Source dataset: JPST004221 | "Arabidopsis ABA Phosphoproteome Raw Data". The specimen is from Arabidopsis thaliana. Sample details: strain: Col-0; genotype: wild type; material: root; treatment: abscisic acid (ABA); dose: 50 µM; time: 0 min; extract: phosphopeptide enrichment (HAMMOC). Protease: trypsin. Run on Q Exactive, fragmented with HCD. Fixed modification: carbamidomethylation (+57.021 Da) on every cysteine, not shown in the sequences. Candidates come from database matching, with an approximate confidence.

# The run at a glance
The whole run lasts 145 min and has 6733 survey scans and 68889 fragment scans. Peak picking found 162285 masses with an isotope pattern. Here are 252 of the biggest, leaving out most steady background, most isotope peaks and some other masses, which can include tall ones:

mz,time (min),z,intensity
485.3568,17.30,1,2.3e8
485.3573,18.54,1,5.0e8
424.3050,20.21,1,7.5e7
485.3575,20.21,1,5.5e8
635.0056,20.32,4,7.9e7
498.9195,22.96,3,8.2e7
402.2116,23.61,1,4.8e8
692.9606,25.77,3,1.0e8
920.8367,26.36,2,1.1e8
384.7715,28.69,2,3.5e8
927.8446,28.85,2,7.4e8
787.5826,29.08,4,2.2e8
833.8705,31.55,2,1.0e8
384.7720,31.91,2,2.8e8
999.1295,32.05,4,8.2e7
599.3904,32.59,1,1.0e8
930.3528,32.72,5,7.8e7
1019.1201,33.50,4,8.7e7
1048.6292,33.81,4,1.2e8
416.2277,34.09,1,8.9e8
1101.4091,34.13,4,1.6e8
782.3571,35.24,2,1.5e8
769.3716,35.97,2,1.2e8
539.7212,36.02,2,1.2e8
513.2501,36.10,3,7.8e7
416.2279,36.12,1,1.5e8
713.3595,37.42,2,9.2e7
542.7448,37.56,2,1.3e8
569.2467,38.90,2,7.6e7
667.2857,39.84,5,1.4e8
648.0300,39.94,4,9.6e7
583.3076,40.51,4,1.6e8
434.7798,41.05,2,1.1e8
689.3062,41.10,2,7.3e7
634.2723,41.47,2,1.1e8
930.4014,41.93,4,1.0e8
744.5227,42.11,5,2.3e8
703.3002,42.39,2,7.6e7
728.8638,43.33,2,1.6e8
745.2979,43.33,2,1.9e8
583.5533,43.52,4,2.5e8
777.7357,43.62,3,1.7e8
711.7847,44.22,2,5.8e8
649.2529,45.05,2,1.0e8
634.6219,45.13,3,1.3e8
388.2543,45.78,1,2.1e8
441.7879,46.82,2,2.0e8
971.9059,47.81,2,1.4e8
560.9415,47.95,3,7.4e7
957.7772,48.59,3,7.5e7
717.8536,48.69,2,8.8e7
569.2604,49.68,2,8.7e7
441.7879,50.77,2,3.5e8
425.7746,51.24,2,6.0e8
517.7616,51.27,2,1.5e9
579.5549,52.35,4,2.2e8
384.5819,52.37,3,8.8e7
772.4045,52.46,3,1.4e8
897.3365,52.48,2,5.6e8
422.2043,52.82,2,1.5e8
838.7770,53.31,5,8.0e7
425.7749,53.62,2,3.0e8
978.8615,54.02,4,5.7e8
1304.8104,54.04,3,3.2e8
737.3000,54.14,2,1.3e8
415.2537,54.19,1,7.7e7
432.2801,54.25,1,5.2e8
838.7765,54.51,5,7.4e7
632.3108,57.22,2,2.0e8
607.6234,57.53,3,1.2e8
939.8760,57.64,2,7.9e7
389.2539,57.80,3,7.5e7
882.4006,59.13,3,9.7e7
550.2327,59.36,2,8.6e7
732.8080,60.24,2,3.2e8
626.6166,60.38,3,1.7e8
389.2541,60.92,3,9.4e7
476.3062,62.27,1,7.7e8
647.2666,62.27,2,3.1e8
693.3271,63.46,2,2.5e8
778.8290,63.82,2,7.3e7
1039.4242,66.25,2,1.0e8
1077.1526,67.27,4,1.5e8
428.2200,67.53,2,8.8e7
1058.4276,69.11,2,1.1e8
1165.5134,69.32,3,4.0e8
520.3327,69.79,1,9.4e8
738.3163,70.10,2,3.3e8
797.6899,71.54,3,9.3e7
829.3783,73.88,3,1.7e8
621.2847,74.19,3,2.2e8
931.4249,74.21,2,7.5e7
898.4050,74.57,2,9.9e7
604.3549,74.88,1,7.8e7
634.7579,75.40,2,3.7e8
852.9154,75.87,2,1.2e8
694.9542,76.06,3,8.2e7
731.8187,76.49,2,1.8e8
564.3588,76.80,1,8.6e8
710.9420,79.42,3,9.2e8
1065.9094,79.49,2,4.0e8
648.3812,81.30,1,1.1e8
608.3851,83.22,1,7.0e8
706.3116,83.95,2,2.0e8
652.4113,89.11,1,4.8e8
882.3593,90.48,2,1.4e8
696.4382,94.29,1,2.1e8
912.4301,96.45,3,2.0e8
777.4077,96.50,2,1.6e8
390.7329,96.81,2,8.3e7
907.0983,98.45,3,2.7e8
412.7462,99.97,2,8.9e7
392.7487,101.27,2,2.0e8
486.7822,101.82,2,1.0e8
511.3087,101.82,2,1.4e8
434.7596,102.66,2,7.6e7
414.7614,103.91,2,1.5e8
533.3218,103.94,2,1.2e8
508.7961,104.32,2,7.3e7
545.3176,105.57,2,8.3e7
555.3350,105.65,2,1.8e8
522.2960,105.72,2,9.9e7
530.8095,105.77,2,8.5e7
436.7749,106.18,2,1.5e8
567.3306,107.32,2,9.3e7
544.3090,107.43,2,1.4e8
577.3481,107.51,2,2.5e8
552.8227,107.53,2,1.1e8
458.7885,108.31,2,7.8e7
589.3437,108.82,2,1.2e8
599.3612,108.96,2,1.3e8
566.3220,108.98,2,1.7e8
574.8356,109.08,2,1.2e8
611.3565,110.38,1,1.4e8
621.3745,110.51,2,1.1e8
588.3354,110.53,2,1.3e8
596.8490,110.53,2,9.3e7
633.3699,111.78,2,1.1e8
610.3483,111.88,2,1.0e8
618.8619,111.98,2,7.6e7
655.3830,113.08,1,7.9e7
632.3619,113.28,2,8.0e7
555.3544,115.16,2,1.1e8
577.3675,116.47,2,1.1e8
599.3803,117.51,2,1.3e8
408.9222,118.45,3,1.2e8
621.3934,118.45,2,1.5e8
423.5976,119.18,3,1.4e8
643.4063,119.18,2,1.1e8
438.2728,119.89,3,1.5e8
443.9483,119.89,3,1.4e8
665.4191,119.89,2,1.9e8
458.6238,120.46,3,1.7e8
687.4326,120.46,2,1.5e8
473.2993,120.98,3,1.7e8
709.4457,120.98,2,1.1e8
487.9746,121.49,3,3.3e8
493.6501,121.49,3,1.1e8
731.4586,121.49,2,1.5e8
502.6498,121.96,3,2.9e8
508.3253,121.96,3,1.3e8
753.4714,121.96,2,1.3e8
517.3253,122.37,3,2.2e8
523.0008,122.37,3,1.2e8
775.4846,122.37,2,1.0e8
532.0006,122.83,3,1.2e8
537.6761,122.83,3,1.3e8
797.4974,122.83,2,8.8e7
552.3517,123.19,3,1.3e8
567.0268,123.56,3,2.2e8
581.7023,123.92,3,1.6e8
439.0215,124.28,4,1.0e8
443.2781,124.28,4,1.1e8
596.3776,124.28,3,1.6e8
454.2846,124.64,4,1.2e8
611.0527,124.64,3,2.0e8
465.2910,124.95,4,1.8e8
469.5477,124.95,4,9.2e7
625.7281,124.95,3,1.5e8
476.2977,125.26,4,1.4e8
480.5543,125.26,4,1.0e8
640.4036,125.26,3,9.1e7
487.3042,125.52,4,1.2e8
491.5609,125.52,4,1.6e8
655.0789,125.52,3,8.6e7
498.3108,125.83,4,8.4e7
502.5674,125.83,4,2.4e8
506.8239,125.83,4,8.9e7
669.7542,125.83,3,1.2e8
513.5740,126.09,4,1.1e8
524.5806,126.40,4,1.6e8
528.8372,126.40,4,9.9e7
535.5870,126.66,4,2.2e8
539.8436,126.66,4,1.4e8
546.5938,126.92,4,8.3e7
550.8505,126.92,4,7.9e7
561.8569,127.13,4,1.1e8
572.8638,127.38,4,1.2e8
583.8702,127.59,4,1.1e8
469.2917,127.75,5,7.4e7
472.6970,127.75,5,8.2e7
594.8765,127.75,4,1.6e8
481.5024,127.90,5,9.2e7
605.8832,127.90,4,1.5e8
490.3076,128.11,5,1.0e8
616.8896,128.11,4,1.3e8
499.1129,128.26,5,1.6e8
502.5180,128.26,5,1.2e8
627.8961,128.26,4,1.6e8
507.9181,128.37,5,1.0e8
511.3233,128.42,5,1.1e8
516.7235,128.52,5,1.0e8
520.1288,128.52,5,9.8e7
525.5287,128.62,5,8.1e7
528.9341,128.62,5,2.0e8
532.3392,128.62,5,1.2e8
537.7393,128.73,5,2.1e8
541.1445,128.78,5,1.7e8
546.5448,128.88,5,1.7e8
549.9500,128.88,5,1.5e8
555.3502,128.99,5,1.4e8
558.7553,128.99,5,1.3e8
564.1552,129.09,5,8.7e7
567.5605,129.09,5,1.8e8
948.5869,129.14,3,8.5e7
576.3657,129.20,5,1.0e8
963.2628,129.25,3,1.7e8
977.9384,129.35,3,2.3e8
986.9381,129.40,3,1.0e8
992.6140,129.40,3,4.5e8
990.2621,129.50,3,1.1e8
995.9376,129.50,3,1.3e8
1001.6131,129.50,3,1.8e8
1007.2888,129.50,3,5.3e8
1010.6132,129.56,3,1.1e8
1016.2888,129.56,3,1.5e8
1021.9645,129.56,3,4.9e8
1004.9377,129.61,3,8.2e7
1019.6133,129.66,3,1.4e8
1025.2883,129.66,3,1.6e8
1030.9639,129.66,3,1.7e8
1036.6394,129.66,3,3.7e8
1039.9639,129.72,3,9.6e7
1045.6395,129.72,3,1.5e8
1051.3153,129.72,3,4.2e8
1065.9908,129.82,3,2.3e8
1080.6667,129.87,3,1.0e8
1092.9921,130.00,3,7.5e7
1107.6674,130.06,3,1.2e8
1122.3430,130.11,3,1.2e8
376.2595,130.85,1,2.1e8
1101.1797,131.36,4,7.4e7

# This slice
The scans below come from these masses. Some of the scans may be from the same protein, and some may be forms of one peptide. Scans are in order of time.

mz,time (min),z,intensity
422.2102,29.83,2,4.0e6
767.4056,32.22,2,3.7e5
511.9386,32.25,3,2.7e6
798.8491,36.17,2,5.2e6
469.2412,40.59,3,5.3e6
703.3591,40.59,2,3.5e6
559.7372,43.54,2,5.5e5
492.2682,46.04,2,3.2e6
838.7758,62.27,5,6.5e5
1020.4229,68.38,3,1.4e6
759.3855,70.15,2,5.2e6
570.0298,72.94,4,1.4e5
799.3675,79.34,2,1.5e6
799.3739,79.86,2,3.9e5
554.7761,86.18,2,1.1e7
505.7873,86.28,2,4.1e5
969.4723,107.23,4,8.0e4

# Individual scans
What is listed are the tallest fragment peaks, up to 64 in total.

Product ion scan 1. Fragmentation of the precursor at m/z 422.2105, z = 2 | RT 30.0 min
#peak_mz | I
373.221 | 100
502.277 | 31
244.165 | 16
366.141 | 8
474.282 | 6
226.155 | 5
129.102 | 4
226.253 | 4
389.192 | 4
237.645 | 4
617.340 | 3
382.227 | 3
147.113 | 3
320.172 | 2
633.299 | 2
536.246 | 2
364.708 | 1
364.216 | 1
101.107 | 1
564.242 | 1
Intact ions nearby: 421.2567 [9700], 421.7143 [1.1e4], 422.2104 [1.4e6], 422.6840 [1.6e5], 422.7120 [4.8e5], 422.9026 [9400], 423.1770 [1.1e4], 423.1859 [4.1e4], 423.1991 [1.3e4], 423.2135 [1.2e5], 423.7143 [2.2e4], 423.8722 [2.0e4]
Fragment ions:
101.107: immonium K
129.102: y1-H2O
147.113: y1
226.155: y2-H2O
244.165: y2
366.141: b3
373.221: precursor-H3PO4++
502.277: b5-H3PO4
Peptide: LAT[Phospho]PHPK
Reliability: 30%
Protein: At5g10830 (At5g10830, Q9LEV6), if the peptide is right

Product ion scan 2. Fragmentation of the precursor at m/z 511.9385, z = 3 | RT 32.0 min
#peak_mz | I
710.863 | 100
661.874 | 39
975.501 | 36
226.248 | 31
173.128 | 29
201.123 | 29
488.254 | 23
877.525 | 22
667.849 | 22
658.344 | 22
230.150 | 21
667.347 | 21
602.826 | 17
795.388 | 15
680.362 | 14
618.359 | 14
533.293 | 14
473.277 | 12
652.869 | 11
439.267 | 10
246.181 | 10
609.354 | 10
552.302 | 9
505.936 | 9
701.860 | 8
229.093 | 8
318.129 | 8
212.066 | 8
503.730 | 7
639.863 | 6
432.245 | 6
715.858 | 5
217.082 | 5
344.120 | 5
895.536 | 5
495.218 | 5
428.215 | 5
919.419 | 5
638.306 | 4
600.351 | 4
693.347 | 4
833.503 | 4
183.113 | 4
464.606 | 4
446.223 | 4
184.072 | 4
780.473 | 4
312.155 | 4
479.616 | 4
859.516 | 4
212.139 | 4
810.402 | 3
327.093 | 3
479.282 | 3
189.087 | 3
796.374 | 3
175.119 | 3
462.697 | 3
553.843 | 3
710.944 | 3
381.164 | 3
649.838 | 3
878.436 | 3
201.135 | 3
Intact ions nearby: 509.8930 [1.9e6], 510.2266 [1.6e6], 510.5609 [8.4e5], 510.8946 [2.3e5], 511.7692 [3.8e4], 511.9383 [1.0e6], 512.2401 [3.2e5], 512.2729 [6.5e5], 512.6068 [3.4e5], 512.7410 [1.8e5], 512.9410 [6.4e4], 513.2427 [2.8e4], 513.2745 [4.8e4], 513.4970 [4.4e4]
Fragment ions:
173.128: a2
183.113: b2-H2O
189.087: int(SE-CO)
201.123: b2
212.139: int(TK-H2O)
217.082: int(SE)
230.150: int(TK)
312.155: b3-H2O
318.129: int(SET)
439.267: y8-H3PO4++
446.223: int(SETK)
479.282: precursor-H3PO4+++
479.616: precursor-H3PO4+++ iso1
488.254: y8++
505.936: precursor-H2O+++
552.302: y9++
553.843: y10-H3PO4++
602.826: y10++
618.359: y11-H3PO4++
658.344: y11-H2O++
661.874: y12-H3PO4++
667.347: y11++
667.849: y11++ iso1
701.860: y12-H2O++
710.863: y12++
780.473: y7-H3PO4
877.525: y8-H3PO4
975.501: y8
Peptide: ISETKPPTS[Phospho]PLRK
Reliability: 90%
Next best: ISETKPPT[Phospho]SPLRK, 10%
Protein: Chaperone protein dnaJ 6 (ATJ6, Q9FL54)

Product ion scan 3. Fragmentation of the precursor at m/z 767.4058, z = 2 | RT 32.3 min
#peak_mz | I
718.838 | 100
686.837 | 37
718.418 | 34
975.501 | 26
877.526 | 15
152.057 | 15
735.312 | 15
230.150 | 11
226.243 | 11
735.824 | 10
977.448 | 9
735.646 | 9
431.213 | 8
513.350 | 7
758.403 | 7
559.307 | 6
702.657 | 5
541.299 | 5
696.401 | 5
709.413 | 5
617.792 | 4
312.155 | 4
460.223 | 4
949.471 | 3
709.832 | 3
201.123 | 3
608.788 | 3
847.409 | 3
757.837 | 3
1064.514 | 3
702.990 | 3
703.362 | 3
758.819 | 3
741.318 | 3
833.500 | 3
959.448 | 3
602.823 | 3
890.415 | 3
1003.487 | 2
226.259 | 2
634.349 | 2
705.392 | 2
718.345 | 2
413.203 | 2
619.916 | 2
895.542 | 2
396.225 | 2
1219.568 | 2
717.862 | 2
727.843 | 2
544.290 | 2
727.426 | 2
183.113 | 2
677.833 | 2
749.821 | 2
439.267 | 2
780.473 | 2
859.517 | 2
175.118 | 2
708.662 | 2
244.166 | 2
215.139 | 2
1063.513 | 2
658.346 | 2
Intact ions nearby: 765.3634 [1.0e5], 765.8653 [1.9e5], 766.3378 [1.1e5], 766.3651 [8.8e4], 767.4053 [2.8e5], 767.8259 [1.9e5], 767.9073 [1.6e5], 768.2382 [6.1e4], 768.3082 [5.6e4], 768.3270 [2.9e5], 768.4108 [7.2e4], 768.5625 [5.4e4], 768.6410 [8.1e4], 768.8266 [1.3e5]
The same neutral mass as scan 2, at another charge and at about the same time. The peaks in common include that scan's b2, y8 and y10++.
Fragment ions:
183.113: b2-H2O
201.123: b2
312.155: b3-H2O
413.203: b4-H2O
431.213: b4
439.267: y8-H3PO4++
513.350: y4
541.299: b5-H2O
559.307: b5
602.823: y10++
658.346: y11-H2O++
718.418: precursor-H3PO4++
758.403: precursor-H2O++
780.473: y7-H3PO4
877.526: y8-H3PO4
975.501: y8
Peptide: ISETKPPTS[Phospho]PLRK
Reliability: 90%
Next best: ISETKPPT[Phospho]SPLRK, 10%
Protein: Chaperone protein dnaJ 6 (ATJ6, Q9FL54)

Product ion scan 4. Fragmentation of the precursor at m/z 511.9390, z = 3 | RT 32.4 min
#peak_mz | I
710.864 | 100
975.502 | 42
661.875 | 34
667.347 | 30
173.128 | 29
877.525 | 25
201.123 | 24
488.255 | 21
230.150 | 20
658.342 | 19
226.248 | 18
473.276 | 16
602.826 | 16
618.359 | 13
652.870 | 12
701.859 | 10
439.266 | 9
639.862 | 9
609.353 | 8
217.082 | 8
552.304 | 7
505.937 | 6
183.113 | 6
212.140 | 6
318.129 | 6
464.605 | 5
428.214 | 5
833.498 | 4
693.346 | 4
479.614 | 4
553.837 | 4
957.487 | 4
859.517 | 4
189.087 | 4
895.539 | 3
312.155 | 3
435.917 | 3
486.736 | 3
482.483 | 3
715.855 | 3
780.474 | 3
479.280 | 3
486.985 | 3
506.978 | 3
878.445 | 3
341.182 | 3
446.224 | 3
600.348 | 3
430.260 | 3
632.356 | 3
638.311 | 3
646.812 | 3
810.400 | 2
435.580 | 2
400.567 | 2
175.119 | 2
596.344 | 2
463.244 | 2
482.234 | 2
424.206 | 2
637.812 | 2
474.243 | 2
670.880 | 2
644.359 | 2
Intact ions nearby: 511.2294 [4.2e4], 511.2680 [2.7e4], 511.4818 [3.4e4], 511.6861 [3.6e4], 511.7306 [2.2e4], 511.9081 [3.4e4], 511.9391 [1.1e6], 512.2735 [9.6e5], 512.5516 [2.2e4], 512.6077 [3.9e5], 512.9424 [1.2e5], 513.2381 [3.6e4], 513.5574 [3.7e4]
The same precursor as scan 2 and at about the same time. Recurring here: scan 2's b2, y8, y8++, y9++, y10++, y11++ and y12++.
Fragment ions:
173.128: a2
183.113: b2-H2O
189.087: int(SE-CO)
201.123: b2
212.140: int(TK-H2O)
217.082: int(SE)
230.150: int(TK)
312.155: b3-H2O
318.129: int(SET)
439.266: y8-H3PO4++
446.224: int(SETK)
474.243: y12+++
479.280: precursor-H3PO4+++
479.614: precursor-H3PO4+++ iso1
488.255: y8++
505.937: precursor-H2O+++
552.304: y9++
553.837: y10-H3PO4++
602.826: y10++
618.359: y11-H3PO4++
658.342: y11-H2O++
661.875: y12-H3PO4++
667.347: y11++
701.859: y12-H2O++
710.864: y12++
780.474: y7-H3PO4
877.525: y8-H3PO4
878.445: y7
957.487: y8-H2O
975.502: y8
Peptide: ISETKPPTS[Phospho]PLRK
Reliability: 90%
Next best: ISETKPPT[Phospho]SPLRK, 10%
Protein: Chaperone protein dnaJ 6 (ATJ6, Q9FL54)

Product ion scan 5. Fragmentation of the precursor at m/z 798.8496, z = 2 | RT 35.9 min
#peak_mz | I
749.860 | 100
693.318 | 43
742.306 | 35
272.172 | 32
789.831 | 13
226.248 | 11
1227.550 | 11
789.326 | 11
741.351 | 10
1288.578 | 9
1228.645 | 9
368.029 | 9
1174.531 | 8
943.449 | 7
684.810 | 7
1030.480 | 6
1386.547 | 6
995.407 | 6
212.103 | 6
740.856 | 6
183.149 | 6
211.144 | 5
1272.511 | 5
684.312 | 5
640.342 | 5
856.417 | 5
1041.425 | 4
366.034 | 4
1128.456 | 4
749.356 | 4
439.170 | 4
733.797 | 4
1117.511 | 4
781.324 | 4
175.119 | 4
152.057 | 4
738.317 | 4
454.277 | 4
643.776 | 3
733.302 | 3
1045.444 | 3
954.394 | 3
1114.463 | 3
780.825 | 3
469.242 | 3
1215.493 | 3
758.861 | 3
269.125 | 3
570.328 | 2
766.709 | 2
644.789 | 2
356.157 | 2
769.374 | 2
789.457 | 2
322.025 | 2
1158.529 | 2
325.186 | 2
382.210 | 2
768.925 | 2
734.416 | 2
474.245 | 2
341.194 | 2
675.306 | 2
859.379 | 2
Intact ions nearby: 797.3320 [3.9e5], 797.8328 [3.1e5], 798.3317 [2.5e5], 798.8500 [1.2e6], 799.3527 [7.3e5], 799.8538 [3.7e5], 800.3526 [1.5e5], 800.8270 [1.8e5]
Fragment ions:
175.119: y1
183.149: a2
211.144: b2
212.103: int(PN)
269.125: int(PNG)
272.172: y2
325.186: b3
341.194: y3-H3PO4
356.157: int(PNGS)
382.210: b4
439.170: y3
454.277: y4-H3PO4
469.242: b5
640.342: y6-H3PO4
644.789: y13-H3PO4++
693.318: y14-H3PO4++
733.302: y14-H2O++
733.797: y14-NH3++
738.317: y6
742.306: y14++
749.860: precursor-H3PO4++
856.417: y8-H3PO4
859.379: b9
943.449: y9-H3PO4
954.394: y8
1030.480: y10-H3PO4
1041.425: y9
1045.444: b11
1117.511: y11-H3PO4
1128.456: y10
1158.529: b12
1174.531: y12-H3PO4
1215.493: y11
1227.550: b13-H3PO4
1272.511: y12
1288.578: y13-H3PO4
1386.547: y13
Peptide: IPNGSSSSEGEIS[Phospho]PR
Reliability: 99%
Protein: SIT4 phosphatase-associated family protein (At3g45190, F4J5I0)

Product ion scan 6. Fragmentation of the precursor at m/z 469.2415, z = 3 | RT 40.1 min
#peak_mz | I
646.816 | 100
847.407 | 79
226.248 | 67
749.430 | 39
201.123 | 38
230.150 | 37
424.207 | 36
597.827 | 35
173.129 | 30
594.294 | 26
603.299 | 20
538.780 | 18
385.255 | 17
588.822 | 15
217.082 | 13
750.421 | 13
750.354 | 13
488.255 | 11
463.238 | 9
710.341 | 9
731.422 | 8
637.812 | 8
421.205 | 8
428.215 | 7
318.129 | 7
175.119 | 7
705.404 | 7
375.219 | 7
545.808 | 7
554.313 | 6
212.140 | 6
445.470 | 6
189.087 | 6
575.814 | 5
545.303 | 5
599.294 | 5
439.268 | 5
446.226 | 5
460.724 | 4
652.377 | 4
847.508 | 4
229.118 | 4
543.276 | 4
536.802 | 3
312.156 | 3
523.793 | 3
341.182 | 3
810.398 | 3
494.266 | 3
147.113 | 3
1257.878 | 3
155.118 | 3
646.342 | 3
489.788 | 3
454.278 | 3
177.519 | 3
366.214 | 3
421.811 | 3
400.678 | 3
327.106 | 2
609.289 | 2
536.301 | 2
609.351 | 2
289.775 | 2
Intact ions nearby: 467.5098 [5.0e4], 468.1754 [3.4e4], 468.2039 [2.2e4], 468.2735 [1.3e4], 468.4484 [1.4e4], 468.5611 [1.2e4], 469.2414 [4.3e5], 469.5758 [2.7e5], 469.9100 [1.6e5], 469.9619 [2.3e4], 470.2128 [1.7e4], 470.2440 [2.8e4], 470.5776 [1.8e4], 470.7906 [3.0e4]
Compared with scan 2, this peptide measures about 128.09 Da lighter. Shared peaks include scan 2's b2. Shifted by that mass, divided by the ion's charge: scan 2's y8 to 847.407 (y7 here), y8++ to 424.207 (y7++ here), y9++ to 488.255 (y8++ here), y10++ to 538.780 (y9++ here), y11++ to 603.299 (y10++ here).
Fragment ions:
173.129: a2
175.119: y1
189.087: int(SE-CO)
201.123: b2
212.140: int(TK-H2O)
217.082: int(SE)
230.150: int(TK)
312.156: b3-H2O
318.129: int(SET)
375.219: y7-H3PO4++
385.255: y3
424.207: y7++
439.268: y8-H3PO4++
446.226: int(SETK)
454.278: y4-H3PO4
463.238: precursor-H2O+++
488.255: y8++
489.788: y9-H3PO4++
538.780: y9++
554.313: y10-H3PO4++
594.294: y10-H2O++
597.827: y11-H3PO4++
603.299: y10++
637.812: y11-H2O++
646.816: y11++
652.377: y6-H3PO4
749.430: y7-H3PO4
750.354: y6
847.407: y7
Peptide: ISETKPPTS[Phospho]PLR
Reliability: 90%
Next best: ISETKPPT[Phospho]SPLR, 5%
Protein: Chaperone protein dnaJ 6 (ATJ6, Q9FL54)

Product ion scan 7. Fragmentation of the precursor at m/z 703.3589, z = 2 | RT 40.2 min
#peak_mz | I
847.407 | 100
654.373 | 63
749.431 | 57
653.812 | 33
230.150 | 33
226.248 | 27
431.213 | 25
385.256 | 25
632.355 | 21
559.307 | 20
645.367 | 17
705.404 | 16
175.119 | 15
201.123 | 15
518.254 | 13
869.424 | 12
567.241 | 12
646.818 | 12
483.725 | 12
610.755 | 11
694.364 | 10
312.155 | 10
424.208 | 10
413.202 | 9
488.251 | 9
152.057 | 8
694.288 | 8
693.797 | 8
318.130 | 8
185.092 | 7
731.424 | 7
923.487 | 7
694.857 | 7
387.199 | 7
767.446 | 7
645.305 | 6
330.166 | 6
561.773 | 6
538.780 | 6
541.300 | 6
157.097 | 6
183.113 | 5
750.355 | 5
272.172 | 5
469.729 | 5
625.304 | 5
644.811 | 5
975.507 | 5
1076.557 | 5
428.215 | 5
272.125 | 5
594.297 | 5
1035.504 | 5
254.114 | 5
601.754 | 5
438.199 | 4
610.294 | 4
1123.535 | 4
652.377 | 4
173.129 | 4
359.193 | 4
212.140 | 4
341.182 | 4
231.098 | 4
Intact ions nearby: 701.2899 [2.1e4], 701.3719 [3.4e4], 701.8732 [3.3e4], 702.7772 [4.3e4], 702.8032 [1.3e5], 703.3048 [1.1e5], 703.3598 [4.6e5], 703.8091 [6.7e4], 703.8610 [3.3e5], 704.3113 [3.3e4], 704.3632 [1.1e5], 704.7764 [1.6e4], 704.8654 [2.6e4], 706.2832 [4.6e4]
Same neutral mass as scan 6, at another charge and at about the same time. The peaks in common include that scan's y1, y3, y6, y7, y7++, y8++, y9++ and y11++.
Fragment ions:
173.129: a2
175.119: y1
183.113: b2-H2O
201.123: b2
212.140: int(TK-H2O)
230.150: int(TK)
231.098: int(ET)
312.155: b3-H2O
318.130: int(SET)
330.166: b3
341.182: int(ETK-H2O)
359.193: int(ETK)
385.256: y3
413.202: b4-H2O
424.208: y7++
431.213: b4
488.251: y8++
538.780: y9++
541.300: b5-H2O
559.307: b5
594.297: y10-H2O++
646.818: y11++
652.377: y6-H3PO4
654.373: precursor-H3PO4++
749.431: y7-H3PO4
750.355: y6
847.407: y7
923.487: b9-H3PO4
975.507: y8
1076.557: y9
Peptide: ISETKPPTS[Phospho]PLR
Reliability: 95%
Next best: ISETKPPT[Phospho]SPLR, 5%
Protein: Chaperone protein dnaJ 6 (ATJ6, Q9FL54)

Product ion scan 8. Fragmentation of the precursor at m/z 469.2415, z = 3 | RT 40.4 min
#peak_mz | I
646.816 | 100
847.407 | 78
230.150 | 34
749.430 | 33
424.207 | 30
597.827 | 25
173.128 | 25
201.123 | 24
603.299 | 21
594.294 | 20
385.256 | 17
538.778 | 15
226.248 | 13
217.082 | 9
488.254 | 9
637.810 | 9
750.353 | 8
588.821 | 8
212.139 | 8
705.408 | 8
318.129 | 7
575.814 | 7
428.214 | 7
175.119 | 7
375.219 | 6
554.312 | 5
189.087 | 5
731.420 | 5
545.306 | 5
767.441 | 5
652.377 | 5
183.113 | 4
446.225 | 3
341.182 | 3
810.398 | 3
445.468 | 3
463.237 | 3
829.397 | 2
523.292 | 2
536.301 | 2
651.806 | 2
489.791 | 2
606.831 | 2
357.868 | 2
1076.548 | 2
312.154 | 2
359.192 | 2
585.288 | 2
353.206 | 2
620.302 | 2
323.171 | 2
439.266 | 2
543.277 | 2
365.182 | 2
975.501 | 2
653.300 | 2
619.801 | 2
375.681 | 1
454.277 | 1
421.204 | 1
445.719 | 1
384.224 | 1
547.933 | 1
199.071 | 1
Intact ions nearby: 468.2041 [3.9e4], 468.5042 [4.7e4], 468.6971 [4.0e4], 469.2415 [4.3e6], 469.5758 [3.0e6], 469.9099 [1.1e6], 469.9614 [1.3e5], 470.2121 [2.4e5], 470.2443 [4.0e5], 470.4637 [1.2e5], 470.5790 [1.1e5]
The same precursor as scan 6 and at about the same time. The peaks in common include scan 6's y3, y6, y7, y7++, y8++, y9++, y10++ and y11++.
Fragment ions:
173.128: a2
175.119: y1
183.113: b2-H2O
189.087: int(SE-CO)
199.071: int(SE-H2O)
201.123: b2
212.139: int(TK-H2O)
217.082: int(SE)
230.150: int(TK)
312.154: b3-H2O
318.129: int(SET)
341.182: int(ETK-H2O)
359.192: int(ETK)
375.219: y7-H3PO4++
375.681: y6++
385.256: y3
424.207: y7++
439.266: y8-H3PO4++
446.225: int(SETK)
454.277: y4-H3PO4
463.237: precursor-H2O+++
488.254: y8++
489.791: y9-H3PO4++
538.778: y9++
554.312: y10-H3PO4++
594.294: y10-H2O++
597.827: y11-H3PO4++
603.299: y10++
637.810: y11-H2O++
646.816: y11++
652.377: y6-H3PO4
653.300: y5
749.430: y7-H3PO4
750.353: y6
829.397: y7-H2O
847.407: y7
975.501: y8
1076.548: y9
Peptide: ISETKPPTS[Phospho]PLR
Reliability: 95%
Protein: Chaperone protein dnaJ 6 (ATJ6, Q9FL54)

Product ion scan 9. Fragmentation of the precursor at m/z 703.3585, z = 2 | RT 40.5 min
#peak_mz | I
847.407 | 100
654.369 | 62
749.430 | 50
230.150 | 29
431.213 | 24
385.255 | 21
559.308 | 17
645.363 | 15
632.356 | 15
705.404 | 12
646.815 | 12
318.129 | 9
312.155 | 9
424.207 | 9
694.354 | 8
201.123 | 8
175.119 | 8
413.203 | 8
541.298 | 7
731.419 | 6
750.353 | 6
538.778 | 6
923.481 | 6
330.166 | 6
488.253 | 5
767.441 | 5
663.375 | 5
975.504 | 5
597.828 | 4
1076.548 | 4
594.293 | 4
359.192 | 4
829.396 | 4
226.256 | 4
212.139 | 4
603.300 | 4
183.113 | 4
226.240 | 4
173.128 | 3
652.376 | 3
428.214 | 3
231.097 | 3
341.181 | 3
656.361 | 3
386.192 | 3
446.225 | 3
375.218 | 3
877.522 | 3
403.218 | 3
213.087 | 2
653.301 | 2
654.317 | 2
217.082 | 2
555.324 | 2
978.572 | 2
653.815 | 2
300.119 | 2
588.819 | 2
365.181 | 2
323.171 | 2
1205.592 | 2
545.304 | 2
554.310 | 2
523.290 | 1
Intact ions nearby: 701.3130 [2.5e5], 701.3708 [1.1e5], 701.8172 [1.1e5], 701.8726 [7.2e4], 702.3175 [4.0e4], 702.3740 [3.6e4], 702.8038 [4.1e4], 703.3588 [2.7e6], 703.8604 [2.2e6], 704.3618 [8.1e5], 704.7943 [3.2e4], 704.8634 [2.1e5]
Same neutral mass as scan 6, at another charge and at about the same time. Shared peaks include that scan's y3, y6, y7, y7++, y8++, y9++, y10++ and y11++.
Fragment ions:
173.128: a2
175.119: y1
183.113: b2-H2O
201.123: b2
212.139: int(TK-H2O)
213.087: int(ET-H2O)
217.082: int(SE)
230.150: int(TK)
231.097: int(ET)
300.119: int(SET-H2O)
312.155: b3-H2O
318.129: int(SET)
330.166: b3
341.181: int(ETK-H2O)
359.192: int(ETK)
375.218: y7-H3PO4++
385.255: y3
403.218: a4
413.203: b4-H2O
424.207: y7++
431.213: b4
446.225: int(SETK)
488.253: y8++
538.778: y9++
541.298: b5-H2O
554.310: y10-H3PO4++
555.324: y5-H3PO4
559.308: b5
594.293: y10-H2O++
597.828: y11-H3PO4++
603.300: y10++
646.815: y11++
652.376: y6-H3PO4
653.301: y5
654.369: precursor-H3PO4++
656.361: b6
694.354: precursor-H2O++
749.430: y7-H3PO4
750.353: y6
829.396: y7-H2O
847.407: y7
877.522: y8-H3PO4
923.481: b9-H3PO4
975.504: y8
978.572: y9-H3PO4
1076.548: y9
1205.592: y10
Peptide: ISETKPPTS[Phospho]PLR
Reliability: 90%
Next best: ISETKPPT[Phospho]SPLR, 5%
Protein: Chaperone protein dnaJ 6 (ATJ6, Q9FL54)

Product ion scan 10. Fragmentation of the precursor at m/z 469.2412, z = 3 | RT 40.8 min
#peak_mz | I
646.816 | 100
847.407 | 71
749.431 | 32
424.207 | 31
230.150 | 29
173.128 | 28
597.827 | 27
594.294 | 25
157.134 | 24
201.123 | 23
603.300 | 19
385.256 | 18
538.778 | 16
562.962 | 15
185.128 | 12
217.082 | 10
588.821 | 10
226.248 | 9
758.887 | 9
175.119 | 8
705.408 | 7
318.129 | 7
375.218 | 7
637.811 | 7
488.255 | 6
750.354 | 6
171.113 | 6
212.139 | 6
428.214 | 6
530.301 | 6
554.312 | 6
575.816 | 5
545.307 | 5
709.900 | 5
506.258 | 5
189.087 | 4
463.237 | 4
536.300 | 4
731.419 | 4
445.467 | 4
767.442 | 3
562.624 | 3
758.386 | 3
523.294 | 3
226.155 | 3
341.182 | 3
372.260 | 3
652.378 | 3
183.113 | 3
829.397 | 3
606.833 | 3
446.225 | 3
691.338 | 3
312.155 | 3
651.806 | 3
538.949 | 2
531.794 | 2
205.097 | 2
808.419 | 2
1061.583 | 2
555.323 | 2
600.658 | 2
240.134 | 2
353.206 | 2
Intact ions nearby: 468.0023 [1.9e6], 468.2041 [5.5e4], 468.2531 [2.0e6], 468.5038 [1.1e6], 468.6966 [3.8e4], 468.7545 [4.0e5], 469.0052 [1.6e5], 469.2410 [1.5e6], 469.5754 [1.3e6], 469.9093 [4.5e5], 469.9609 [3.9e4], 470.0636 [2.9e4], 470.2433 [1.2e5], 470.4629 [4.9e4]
Same neutral mass as scan 9, at another charge and at about the same time. The peaks in common include that scan's y3, y6, y7, y7++, y8++, y9++, y10++ and y11++.
Fragment ions:
173.128: a2
175.119: y1
183.113: b2-H2O
189.087: int(SE-CO)
201.123: b2
212.139: int(TK-H2O)
217.082: int(SE)
226.155: int(KP)
230.150: int(TK)
312.155: b3-H2O
318.129: int(SET)
375.218: y7-H3PO4++
385.256: y3
424.207: y7++
446.225: int(SETK)
463.237: precursor-H2O+++
488.255: y8++
538.778: y9++
554.312: y10-H3PO4++
555.323: y5-H3PO4
594.294: y10-H2O++
597.827: y11-H3PO4++
603.300: y10++
637.811: y11-H2O++
646.816: y11++
652.378: y6-H3PO4
749.431: y7-H3PO4
750.354: y6
829.397: y7-H2O
847.407: y7
Peptide: ISETKPPTS[Phospho]PLR
Reliability: 90%
Next best: ISETKPPT[Phospho]SPLR, 10%
Protein: Chaperone protein dnaJ 6 (ATJ6, Q9FL54)

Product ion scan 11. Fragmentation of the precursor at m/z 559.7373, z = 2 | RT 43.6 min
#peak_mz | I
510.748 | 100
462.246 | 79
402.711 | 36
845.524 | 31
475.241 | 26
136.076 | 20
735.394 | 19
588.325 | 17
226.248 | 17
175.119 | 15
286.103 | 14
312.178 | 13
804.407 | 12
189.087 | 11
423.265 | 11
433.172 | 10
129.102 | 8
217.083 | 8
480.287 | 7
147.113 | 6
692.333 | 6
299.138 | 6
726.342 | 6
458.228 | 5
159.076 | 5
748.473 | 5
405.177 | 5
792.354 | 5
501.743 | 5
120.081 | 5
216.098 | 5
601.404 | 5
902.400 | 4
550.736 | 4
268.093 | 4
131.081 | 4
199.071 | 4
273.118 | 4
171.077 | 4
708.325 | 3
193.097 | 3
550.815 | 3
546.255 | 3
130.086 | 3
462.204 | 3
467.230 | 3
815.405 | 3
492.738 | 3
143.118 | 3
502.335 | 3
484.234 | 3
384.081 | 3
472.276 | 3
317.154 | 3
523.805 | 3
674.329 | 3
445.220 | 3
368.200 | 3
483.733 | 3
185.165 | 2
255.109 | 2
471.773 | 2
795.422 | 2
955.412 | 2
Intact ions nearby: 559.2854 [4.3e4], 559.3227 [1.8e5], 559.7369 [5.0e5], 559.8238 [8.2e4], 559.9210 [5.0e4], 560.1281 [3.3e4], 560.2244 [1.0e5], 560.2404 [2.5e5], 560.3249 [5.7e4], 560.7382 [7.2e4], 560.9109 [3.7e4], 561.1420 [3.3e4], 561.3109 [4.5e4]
Fragment ions:
120.081: immonium F
136.076: immonium Y
175.119: y1
189.087: a2
199.071: b2-H2O
217.083: b2
286.103: b3-H3PO4
312.178: y2
368.200: y5++
384.081: b3
402.711: y6-H3PO4++
433.172: b4-H3PO4
467.230: y7-H3PO4++
475.241: y3
510.748: precursor-H3PO4++
546.255: b5-H3PO4
550.736: precursor-H2O++
588.325: y4
735.394: y5
804.407: y6-H3PO4
902.400: y6
Peptide: SES[Phospho]FLYHR
Reliability: 99%
Protein: Pollen-specific LRR extensin-like protein (At2g25920, A0A178VZQ5)

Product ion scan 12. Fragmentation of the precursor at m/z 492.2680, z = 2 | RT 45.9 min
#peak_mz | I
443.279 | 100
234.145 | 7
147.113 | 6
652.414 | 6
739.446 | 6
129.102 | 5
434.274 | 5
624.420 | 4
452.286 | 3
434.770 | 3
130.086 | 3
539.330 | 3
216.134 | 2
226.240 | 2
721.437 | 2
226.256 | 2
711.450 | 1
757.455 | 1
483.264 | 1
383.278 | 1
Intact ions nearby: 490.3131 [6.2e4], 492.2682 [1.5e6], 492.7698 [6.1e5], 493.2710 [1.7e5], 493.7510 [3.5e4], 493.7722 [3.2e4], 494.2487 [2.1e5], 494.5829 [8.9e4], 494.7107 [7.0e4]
Fragment ions:
129.102: y1-H2O
130.086: y1-NH3
147.113: y1
216.134: y2-H2O
234.145: y2
383.278: b3
443.279: precursor-H3PO4++
483.264: precursor-H2O++
652.414: b6-H3PO4
739.446: b7-H3PO4
Peptide: LRLLSS[Phospho]SK
Reliability: 40%
Next best: LRLLS[Phospho]SSK, 25%
Protein: Oxidoreductase, 2OG-Fe(II) oxygenase family protein (ALKBH10A, F4IN63), if the peptide is right

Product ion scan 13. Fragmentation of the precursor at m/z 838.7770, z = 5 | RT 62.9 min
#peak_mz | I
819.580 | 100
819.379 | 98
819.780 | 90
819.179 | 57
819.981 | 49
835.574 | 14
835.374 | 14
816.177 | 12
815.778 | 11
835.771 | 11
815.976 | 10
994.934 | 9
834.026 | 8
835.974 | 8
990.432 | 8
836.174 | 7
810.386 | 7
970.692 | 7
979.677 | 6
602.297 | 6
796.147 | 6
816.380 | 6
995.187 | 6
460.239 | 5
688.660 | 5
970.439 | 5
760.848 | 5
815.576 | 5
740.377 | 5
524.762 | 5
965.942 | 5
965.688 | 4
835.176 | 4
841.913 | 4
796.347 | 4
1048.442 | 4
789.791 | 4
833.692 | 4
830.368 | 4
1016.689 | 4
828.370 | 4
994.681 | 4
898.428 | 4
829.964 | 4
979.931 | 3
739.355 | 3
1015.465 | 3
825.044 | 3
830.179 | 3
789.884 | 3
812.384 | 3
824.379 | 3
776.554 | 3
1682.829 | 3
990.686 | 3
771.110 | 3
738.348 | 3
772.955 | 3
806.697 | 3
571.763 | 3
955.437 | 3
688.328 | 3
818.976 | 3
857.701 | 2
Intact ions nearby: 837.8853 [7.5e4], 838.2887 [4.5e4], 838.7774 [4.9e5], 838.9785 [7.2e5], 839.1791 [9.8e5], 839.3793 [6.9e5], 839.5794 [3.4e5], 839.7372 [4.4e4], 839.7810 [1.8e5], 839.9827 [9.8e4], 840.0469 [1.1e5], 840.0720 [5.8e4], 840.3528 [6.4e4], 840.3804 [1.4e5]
Fragment ions: none made
Peptide: no reliable match

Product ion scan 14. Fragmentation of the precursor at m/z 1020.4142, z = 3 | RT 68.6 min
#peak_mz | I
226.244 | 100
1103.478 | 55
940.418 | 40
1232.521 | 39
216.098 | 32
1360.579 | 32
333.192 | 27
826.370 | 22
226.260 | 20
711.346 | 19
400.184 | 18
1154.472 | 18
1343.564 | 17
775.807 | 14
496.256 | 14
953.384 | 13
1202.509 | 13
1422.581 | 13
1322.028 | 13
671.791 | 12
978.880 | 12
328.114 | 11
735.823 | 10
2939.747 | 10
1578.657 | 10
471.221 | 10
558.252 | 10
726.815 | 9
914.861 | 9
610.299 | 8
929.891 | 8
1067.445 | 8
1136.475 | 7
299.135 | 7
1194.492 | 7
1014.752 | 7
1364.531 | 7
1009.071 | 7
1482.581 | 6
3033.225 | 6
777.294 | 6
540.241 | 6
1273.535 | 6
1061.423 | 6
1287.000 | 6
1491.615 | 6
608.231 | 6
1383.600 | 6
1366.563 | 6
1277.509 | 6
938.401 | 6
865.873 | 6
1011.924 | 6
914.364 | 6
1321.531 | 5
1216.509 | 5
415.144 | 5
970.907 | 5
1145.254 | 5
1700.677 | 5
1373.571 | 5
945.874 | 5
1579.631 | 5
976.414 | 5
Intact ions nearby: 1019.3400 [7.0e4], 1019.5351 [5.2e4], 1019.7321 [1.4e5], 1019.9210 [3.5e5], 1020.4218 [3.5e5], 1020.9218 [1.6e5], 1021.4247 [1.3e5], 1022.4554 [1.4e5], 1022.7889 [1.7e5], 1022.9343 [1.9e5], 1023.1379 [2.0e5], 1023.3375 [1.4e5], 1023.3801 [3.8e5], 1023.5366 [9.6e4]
Fragment ions:
216.098: b2
299.135: b3-H2O
328.114: int(PDD)
333.192: y2
400.184: b4-H2O
415.144: int(SPDD)
471.221: b5-H2O
496.256: y3
558.252: b6-H3PO4
610.299: y4
671.791: y10-H2O++
711.346: y5
735.823: b15-H3PO4++
775.807: b15-H2O++
826.370: y6
914.364: b17++
914.861: b17++ iso1
929.891: b18-H3PO4++
938.401: b9
940.418: y7
953.384: y15++
978.880: b18++
1014.752: precursor-NH3+++
1061.423: y17++
1067.445: b10
1103.478: y8
1136.475: b11-H2O
1154.472: b11
1202.509: y20++
1232.521: y9
1277.509: y21-NH3++
1321.531: y22++
1322.028: y22++ iso1
1343.564: y10-NH3
1360.579: y10
1366.563: b13
1373.571: y24-H3PO4++
1383.600: b14-H3PO4
1422.581: y24++
1491.615: y11
1578.657: y12
Peptide: NTTTAS[Phospho]PGKESPDDSMQEYNDTNYWK
Reliability: 95%
Protein: SIT4 phosphatase-associated family protein (At3g45190, F4J5I0)

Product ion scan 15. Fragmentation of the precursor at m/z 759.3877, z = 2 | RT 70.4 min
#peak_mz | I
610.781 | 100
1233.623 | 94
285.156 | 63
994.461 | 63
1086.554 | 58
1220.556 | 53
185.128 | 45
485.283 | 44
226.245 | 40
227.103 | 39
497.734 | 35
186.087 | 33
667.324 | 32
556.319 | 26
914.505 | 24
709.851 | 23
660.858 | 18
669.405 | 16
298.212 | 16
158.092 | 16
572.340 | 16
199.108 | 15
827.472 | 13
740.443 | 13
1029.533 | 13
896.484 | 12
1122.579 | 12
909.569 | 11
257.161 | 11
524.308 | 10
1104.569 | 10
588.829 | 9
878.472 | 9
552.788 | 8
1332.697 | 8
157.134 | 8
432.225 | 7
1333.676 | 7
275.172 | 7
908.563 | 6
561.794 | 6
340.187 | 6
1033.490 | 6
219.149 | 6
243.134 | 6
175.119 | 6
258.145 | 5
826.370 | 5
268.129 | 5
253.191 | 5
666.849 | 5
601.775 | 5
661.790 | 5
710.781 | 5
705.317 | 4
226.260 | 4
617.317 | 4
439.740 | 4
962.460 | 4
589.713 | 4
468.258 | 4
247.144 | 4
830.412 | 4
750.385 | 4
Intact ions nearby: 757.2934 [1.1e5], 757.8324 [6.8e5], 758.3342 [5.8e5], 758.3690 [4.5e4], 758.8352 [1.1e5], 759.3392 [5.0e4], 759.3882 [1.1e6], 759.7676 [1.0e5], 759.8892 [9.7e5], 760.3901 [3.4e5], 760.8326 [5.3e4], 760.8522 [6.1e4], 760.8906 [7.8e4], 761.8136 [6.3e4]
Fragment ions:
157.134: int(AL-CO)
158.092: a2
175.119: y1
185.128: int(AL)
186.087: b2
219.149: int(VF-CO)
247.144: int(VF)
257.161: a3
268.129: b3-NH3
285.156: b3
432.225: b4
468.258: y5-NH3
485.283: y5
556.319: y6
617.317: y13++
666.849: y14++
669.405: y7
740.443: y8
750.385: precursor-H2O++
827.472: y9
914.505: y10
962.460: b10
1029.533: y11
1033.490: b11
1086.554: y12
1233.623: y13
1332.697: y14
Peptide: NAVFGDSSALAPGGVR
Reliability: 99%
Protein: Serine hydroxymethyltransferase 4 (SHM4, O23254)

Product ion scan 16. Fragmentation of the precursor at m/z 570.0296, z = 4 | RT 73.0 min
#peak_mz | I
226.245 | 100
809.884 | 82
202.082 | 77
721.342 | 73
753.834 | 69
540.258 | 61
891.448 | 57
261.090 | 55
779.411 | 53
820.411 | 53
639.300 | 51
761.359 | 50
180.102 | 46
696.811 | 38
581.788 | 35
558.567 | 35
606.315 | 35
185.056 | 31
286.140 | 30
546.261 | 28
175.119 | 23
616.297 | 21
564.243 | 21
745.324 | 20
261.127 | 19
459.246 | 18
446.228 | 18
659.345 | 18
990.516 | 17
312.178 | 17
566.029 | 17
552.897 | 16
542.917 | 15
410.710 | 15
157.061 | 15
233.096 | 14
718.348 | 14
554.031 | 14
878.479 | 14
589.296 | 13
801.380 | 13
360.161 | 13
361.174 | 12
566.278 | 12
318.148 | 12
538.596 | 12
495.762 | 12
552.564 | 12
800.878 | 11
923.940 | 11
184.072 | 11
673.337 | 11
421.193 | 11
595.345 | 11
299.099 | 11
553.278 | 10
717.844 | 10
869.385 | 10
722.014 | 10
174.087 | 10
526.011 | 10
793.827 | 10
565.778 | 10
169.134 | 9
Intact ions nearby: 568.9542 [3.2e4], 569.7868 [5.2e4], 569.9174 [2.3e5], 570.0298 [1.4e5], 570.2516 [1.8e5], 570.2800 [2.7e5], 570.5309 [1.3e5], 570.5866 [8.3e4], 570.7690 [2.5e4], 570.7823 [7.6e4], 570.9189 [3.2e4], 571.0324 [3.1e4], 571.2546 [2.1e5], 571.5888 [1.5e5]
Fragment ions:
184.072: int(SGG-H2O)
202.082: int(SGG)
261.127: b2
286.140: int(GLD)
318.148: b3
540.258: y16+++
546.261: b5
554.031: precursor-CH4SO++++
565.778: precursor-NH3++++
566.029: precursor-NH3++++ iso1
566.278: precursor-NH3++++ iso2
595.345: b6-CH4SO
616.297: y18+++
659.345: b6
717.844: y14++
718.348: y14++ iso1
722.014: y21+++
761.359: y15++
800.878: y16-H2O++
801.380: y16-H2O++ iso1
809.884: y16++
923.940: y18++
Peptide: IM[Oxidation]GLDLPSGGHLTHGYYTSGGK
Reliability: 90%
Protein: Serine hydroxymethyltransferase 4 (SHM4, O23254)

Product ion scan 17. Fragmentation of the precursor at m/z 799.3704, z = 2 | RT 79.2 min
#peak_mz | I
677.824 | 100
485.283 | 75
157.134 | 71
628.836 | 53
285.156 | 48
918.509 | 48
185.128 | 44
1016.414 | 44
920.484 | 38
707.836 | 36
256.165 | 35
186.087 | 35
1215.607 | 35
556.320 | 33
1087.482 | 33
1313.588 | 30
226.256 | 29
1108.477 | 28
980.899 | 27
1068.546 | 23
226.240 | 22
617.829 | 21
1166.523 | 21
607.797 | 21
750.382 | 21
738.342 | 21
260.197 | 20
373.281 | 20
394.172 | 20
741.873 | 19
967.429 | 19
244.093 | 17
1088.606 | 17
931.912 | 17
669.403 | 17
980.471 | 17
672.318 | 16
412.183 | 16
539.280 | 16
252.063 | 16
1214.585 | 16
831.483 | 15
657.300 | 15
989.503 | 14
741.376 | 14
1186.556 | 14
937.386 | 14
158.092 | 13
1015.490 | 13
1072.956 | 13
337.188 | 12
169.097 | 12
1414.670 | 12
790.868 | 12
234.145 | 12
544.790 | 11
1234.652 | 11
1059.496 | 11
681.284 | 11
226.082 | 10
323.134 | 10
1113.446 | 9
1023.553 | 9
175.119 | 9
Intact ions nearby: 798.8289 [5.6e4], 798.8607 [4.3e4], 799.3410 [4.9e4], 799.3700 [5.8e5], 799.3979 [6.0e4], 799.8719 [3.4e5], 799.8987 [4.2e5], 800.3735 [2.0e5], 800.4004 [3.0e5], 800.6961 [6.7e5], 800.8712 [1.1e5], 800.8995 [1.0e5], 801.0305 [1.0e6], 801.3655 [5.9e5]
Against scan 15, the neutral mass is about 79.97 Da heavier. Recurring here: that scan's b2, b3, y1, y5, y6 and y7. Moved by the same mass, divided by the ion's charge: that scan's y12 to 1166.523, y13 to 1313.588, y13++ to 657.300.
Fragment ions:
158.092: a2
175.119: y1
186.087: b2
256.165: int(ALA)
285.156: b3
485.283: y5
556.320: y6
657.300: y13++
669.403: y7
750.382: precursor-H3PO4++
1015.490: b11-H3PO4
1068.546: y12-H3PO4
1166.523: y12
1215.607: y13-H3PO4
1313.588: y13
Peptide: NAVFGDS[Phospho]SALAPGGVR
Reliability: 55%
Next best: NAVFGDSS[Phospho]ALAPGGVR, 30%
Protein: Serine hydroxymethyltransferase 4 (SHM4, O23254)

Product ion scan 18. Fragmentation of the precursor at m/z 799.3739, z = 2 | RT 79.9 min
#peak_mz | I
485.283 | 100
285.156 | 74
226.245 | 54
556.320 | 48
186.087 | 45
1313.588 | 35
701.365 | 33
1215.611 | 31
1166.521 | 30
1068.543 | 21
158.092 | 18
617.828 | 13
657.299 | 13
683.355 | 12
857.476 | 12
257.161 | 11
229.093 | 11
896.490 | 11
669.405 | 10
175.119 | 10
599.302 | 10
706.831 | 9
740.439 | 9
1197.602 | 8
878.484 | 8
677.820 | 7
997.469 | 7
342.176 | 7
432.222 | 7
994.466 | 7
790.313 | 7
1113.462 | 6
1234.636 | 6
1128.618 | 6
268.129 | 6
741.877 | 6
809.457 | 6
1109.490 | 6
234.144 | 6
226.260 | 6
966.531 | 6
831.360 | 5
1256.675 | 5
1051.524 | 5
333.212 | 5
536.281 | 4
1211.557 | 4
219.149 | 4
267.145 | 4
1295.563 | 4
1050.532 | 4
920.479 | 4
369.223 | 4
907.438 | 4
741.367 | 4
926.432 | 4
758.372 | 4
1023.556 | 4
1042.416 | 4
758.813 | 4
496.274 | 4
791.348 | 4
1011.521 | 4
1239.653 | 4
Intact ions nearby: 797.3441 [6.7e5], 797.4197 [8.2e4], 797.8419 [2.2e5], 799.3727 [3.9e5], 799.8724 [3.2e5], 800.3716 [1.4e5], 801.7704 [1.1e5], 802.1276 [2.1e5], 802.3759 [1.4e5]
Relative to scan 15, this peptide measures about 79.97 Da heavier. The peaks in common include scan 15's b2, b3, b4, y1, y5, y6, y7 and y8. Shifted by that mass: that scan's b10 to 1042.416, b11 to 1113.462, y9 to 907.438, y10 to 994.466, y11 to 1109.490.
Fragment ions:
158.092: a2
175.119: y1
186.087: b2
257.161: a3
267.145: b3-H2O
268.129: b3-NH3
285.156: b3
432.222: b4
485.283: y5
556.320: y6
657.299: y13++
669.405: y7
706.831: y14++
740.439: y8
809.457: y9-H3PO4
831.360: b9-H3PO4
896.490: y10-H3PO4
907.438: y9
994.466: y10
1011.521: y11-H3PO4
1042.416: b10
1068.543: y12-H3PO4
1109.490: y11
1113.462: b11
1166.521: y12
1215.611: y13-H3PO4
1313.588: y13
Peptide: NAVFGDSS[Phospho]ALAPGGVR
Reliability: 95%
Protein: Serine hydroxymethyltransferase 4 (SHM4, O23254)

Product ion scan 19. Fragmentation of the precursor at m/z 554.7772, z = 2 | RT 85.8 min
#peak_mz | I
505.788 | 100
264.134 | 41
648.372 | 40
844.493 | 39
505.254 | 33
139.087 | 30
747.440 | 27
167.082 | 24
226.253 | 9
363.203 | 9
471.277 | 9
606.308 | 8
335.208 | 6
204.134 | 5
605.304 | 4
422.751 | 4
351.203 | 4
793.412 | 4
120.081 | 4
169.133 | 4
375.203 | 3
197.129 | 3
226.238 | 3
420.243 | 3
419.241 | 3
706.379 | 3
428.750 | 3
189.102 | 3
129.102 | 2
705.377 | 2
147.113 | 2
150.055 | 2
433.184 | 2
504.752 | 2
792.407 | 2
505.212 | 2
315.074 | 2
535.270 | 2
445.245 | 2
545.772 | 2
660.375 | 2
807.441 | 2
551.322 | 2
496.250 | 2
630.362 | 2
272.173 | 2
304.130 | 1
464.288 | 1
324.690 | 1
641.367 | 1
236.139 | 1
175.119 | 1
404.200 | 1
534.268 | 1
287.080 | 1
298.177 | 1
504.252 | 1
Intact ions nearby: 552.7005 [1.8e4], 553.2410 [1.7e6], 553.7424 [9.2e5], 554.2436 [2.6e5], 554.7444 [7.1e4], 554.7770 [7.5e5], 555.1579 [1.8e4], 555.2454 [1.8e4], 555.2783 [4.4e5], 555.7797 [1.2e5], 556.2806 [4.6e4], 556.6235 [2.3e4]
Fragment ions:
120.081: immonium F
129.102: y1-H2O
147.113: y1
167.082: b2-H3PO4
169.133: int(PV-CO)
197.129: int(PV)
204.134: y2
264.134: b3-H3PO4
298.177: int(PSL)
324.690: y6++
351.203: y3
363.203: b4-H3PO4
422.751: y8++
445.245: int(PSLF)
464.288: y4
471.277: y9++
505.788: precursor-H3PO4++
545.772: precursor-H2O++
551.322: y5
630.362: y6-H2O
641.367: int(PVPSLF)
648.372: y6
660.375: b7-H3PO4
747.440: y7
807.441: b8-H3PO4
844.493: y8
Peptide: S[Phospho]PPVPSLFGK
Reliability: 99%
Protein: SIT4 phosphatase-associated family protein (At3g45190, F4J5I0)

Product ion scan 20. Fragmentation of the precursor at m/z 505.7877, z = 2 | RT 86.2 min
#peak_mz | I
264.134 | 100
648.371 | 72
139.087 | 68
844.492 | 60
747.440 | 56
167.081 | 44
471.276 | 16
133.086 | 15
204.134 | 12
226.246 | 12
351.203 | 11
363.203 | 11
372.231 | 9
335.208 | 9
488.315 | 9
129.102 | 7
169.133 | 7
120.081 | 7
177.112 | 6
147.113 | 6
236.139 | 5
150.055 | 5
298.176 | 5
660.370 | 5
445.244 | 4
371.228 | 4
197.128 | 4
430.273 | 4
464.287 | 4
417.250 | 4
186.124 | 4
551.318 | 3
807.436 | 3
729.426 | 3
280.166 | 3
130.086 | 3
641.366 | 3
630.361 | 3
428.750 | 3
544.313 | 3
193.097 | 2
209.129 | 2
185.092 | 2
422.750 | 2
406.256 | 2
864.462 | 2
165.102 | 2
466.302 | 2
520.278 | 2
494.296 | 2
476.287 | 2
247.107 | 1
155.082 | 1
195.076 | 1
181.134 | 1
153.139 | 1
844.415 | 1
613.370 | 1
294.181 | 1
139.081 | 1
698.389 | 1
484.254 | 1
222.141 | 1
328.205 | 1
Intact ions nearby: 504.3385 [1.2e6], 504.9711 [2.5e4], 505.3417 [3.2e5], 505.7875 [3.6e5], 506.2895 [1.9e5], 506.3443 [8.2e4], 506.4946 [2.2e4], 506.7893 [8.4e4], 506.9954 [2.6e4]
Compared with scan 19, this peptide measures about 97.98 Da lighter. Recurring here: that scan's y3, y4, y5, y6, y7, y8, y8++ and y9++.
Fragment ions:
120.081: immonium F
129.102: y1-H2O
130.086: y1-NH3
139.087: a2
147.113: y1
167.081: b2
169.133: int(PV-CO)
185.092: int(PS)
186.124: y2-H2O
197.128: int(PV)
204.134: y2
236.139: a3
264.134: b3
280.166: int(PSL-H2O)
294.181: int(PPV)
298.176: int(PSL)
335.208: a4
351.203: y3
363.203: b4
422.750: y8++
445.244: int(PSLF)
464.287: y4
471.276: y9++
494.296: int(PVPSL)
551.318: y5
630.361: y6-H2O
641.366: int(PVPSLF)
648.371: y6
660.370: b7
729.426: y7-H2O
747.440: y7
807.436: b8
844.492: y8
864.462: b9
Peptide: S[Dehydrated]PPVPSLFGK
Reliability: 90%
Protein: SIT4 phosphatase-associated family protein (At3g45190, F4J5I0)

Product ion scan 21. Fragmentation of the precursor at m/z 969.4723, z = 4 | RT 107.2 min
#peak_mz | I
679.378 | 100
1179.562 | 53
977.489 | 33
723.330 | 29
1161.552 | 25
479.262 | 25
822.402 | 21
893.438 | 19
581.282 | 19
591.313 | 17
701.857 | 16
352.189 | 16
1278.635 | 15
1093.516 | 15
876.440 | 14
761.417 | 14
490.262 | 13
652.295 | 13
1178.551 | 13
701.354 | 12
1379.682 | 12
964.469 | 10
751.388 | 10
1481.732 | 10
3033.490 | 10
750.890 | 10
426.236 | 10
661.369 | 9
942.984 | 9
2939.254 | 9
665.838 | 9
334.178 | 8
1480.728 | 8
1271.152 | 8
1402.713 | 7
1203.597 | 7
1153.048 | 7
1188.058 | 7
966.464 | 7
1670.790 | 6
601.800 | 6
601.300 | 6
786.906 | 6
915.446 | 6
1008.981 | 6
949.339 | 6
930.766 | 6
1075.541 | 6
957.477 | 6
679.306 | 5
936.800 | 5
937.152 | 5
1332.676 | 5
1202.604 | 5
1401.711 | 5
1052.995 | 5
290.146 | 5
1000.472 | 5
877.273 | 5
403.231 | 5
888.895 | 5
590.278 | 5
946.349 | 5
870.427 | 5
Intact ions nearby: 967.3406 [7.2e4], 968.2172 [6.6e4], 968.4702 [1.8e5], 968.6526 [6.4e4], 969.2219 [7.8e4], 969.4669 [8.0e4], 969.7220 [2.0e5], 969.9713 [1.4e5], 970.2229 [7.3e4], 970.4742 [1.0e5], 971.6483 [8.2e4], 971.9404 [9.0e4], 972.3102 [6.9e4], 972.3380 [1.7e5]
Fragment ions: none made
Peptide: none found

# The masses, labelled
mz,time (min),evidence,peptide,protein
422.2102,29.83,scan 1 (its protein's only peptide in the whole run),LAT[Phospho]PHPK (only a guess),"At5g10830 (Q9LEV6), if the peptide is right (rests on one peptide)"
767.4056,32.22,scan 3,ISETKPPTS[Phospho]PLRK (site uncertain),ATJ6
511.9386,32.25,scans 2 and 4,ISETKPPTS[Phospho]PLRK (site uncertain),ATJ6
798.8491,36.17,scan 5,IPNGSSSSEGEIS[Phospho]PR,SIT4 phosphatase-associated family protein (F4J5I0)
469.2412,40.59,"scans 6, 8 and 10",ISETKPPTS[Phospho]PLR,ATJ6
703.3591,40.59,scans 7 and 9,ISETKPPTS[Phospho]PLR (site uncertain),ATJ6
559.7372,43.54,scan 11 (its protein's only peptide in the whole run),SES[Phospho]FLYHR,Pollen-specific LRR extensin-like protein (A0A178VZQ5) (rests on one peptide)
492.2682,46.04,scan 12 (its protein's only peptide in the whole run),LRLLSS[Phospho]SK (only a guess),"ALKBH10A, if the peptide is right (rests on one peptide)"
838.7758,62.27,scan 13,unlabelled,-
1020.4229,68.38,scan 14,NTTTAS[Phospho]PGKESPDDSMQEYNDTNYWK,SIT4 phosphatase-associated family protein (F4J5I0)
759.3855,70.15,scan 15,NAVFGDSSALAPGGVR,SHM4
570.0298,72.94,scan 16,IM[Oxidation]GLDLPSGGHLTHGYYTSGGK,SHM4
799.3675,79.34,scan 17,NAVFGDS[Phospho]SALAPGGVR (site uncertain),SHM4
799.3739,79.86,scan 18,NAVFGDSS[Phospho]ALAPGGVR,SHM4
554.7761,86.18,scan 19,S[Phospho]PPVPSLFGK,SIT4 phosphatase-associated family protein (F4J5I0)
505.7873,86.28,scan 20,S[Dehydrated]PPVPSLFGK,SIT4 phosphatase-associated family protein (F4J5I0)
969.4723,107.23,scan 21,unlabelled,-

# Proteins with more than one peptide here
- Scans 2, 3, 4, 6, 7, 8, 9 and 10: 2 peptides of Chaperone protein dnaJ 6 (ATJ6, Q9FL54). These scans cover residues 198-210 of its 284 residues.
- Scans 5, 14, 19 and 20: 3 peptides of SIT4 phosphatase-associated family protein (At3g45190, F4J5I0). These scans cover residues 697-721 and 755-780 of its 789 residues.
- Scans 15, 16, 17 and 18: 2 peptides of Serine hydroxymethyltransferase 4 (SHM4, O23254). These scans cover residues 124-145 and 374-389 of its 471 residues.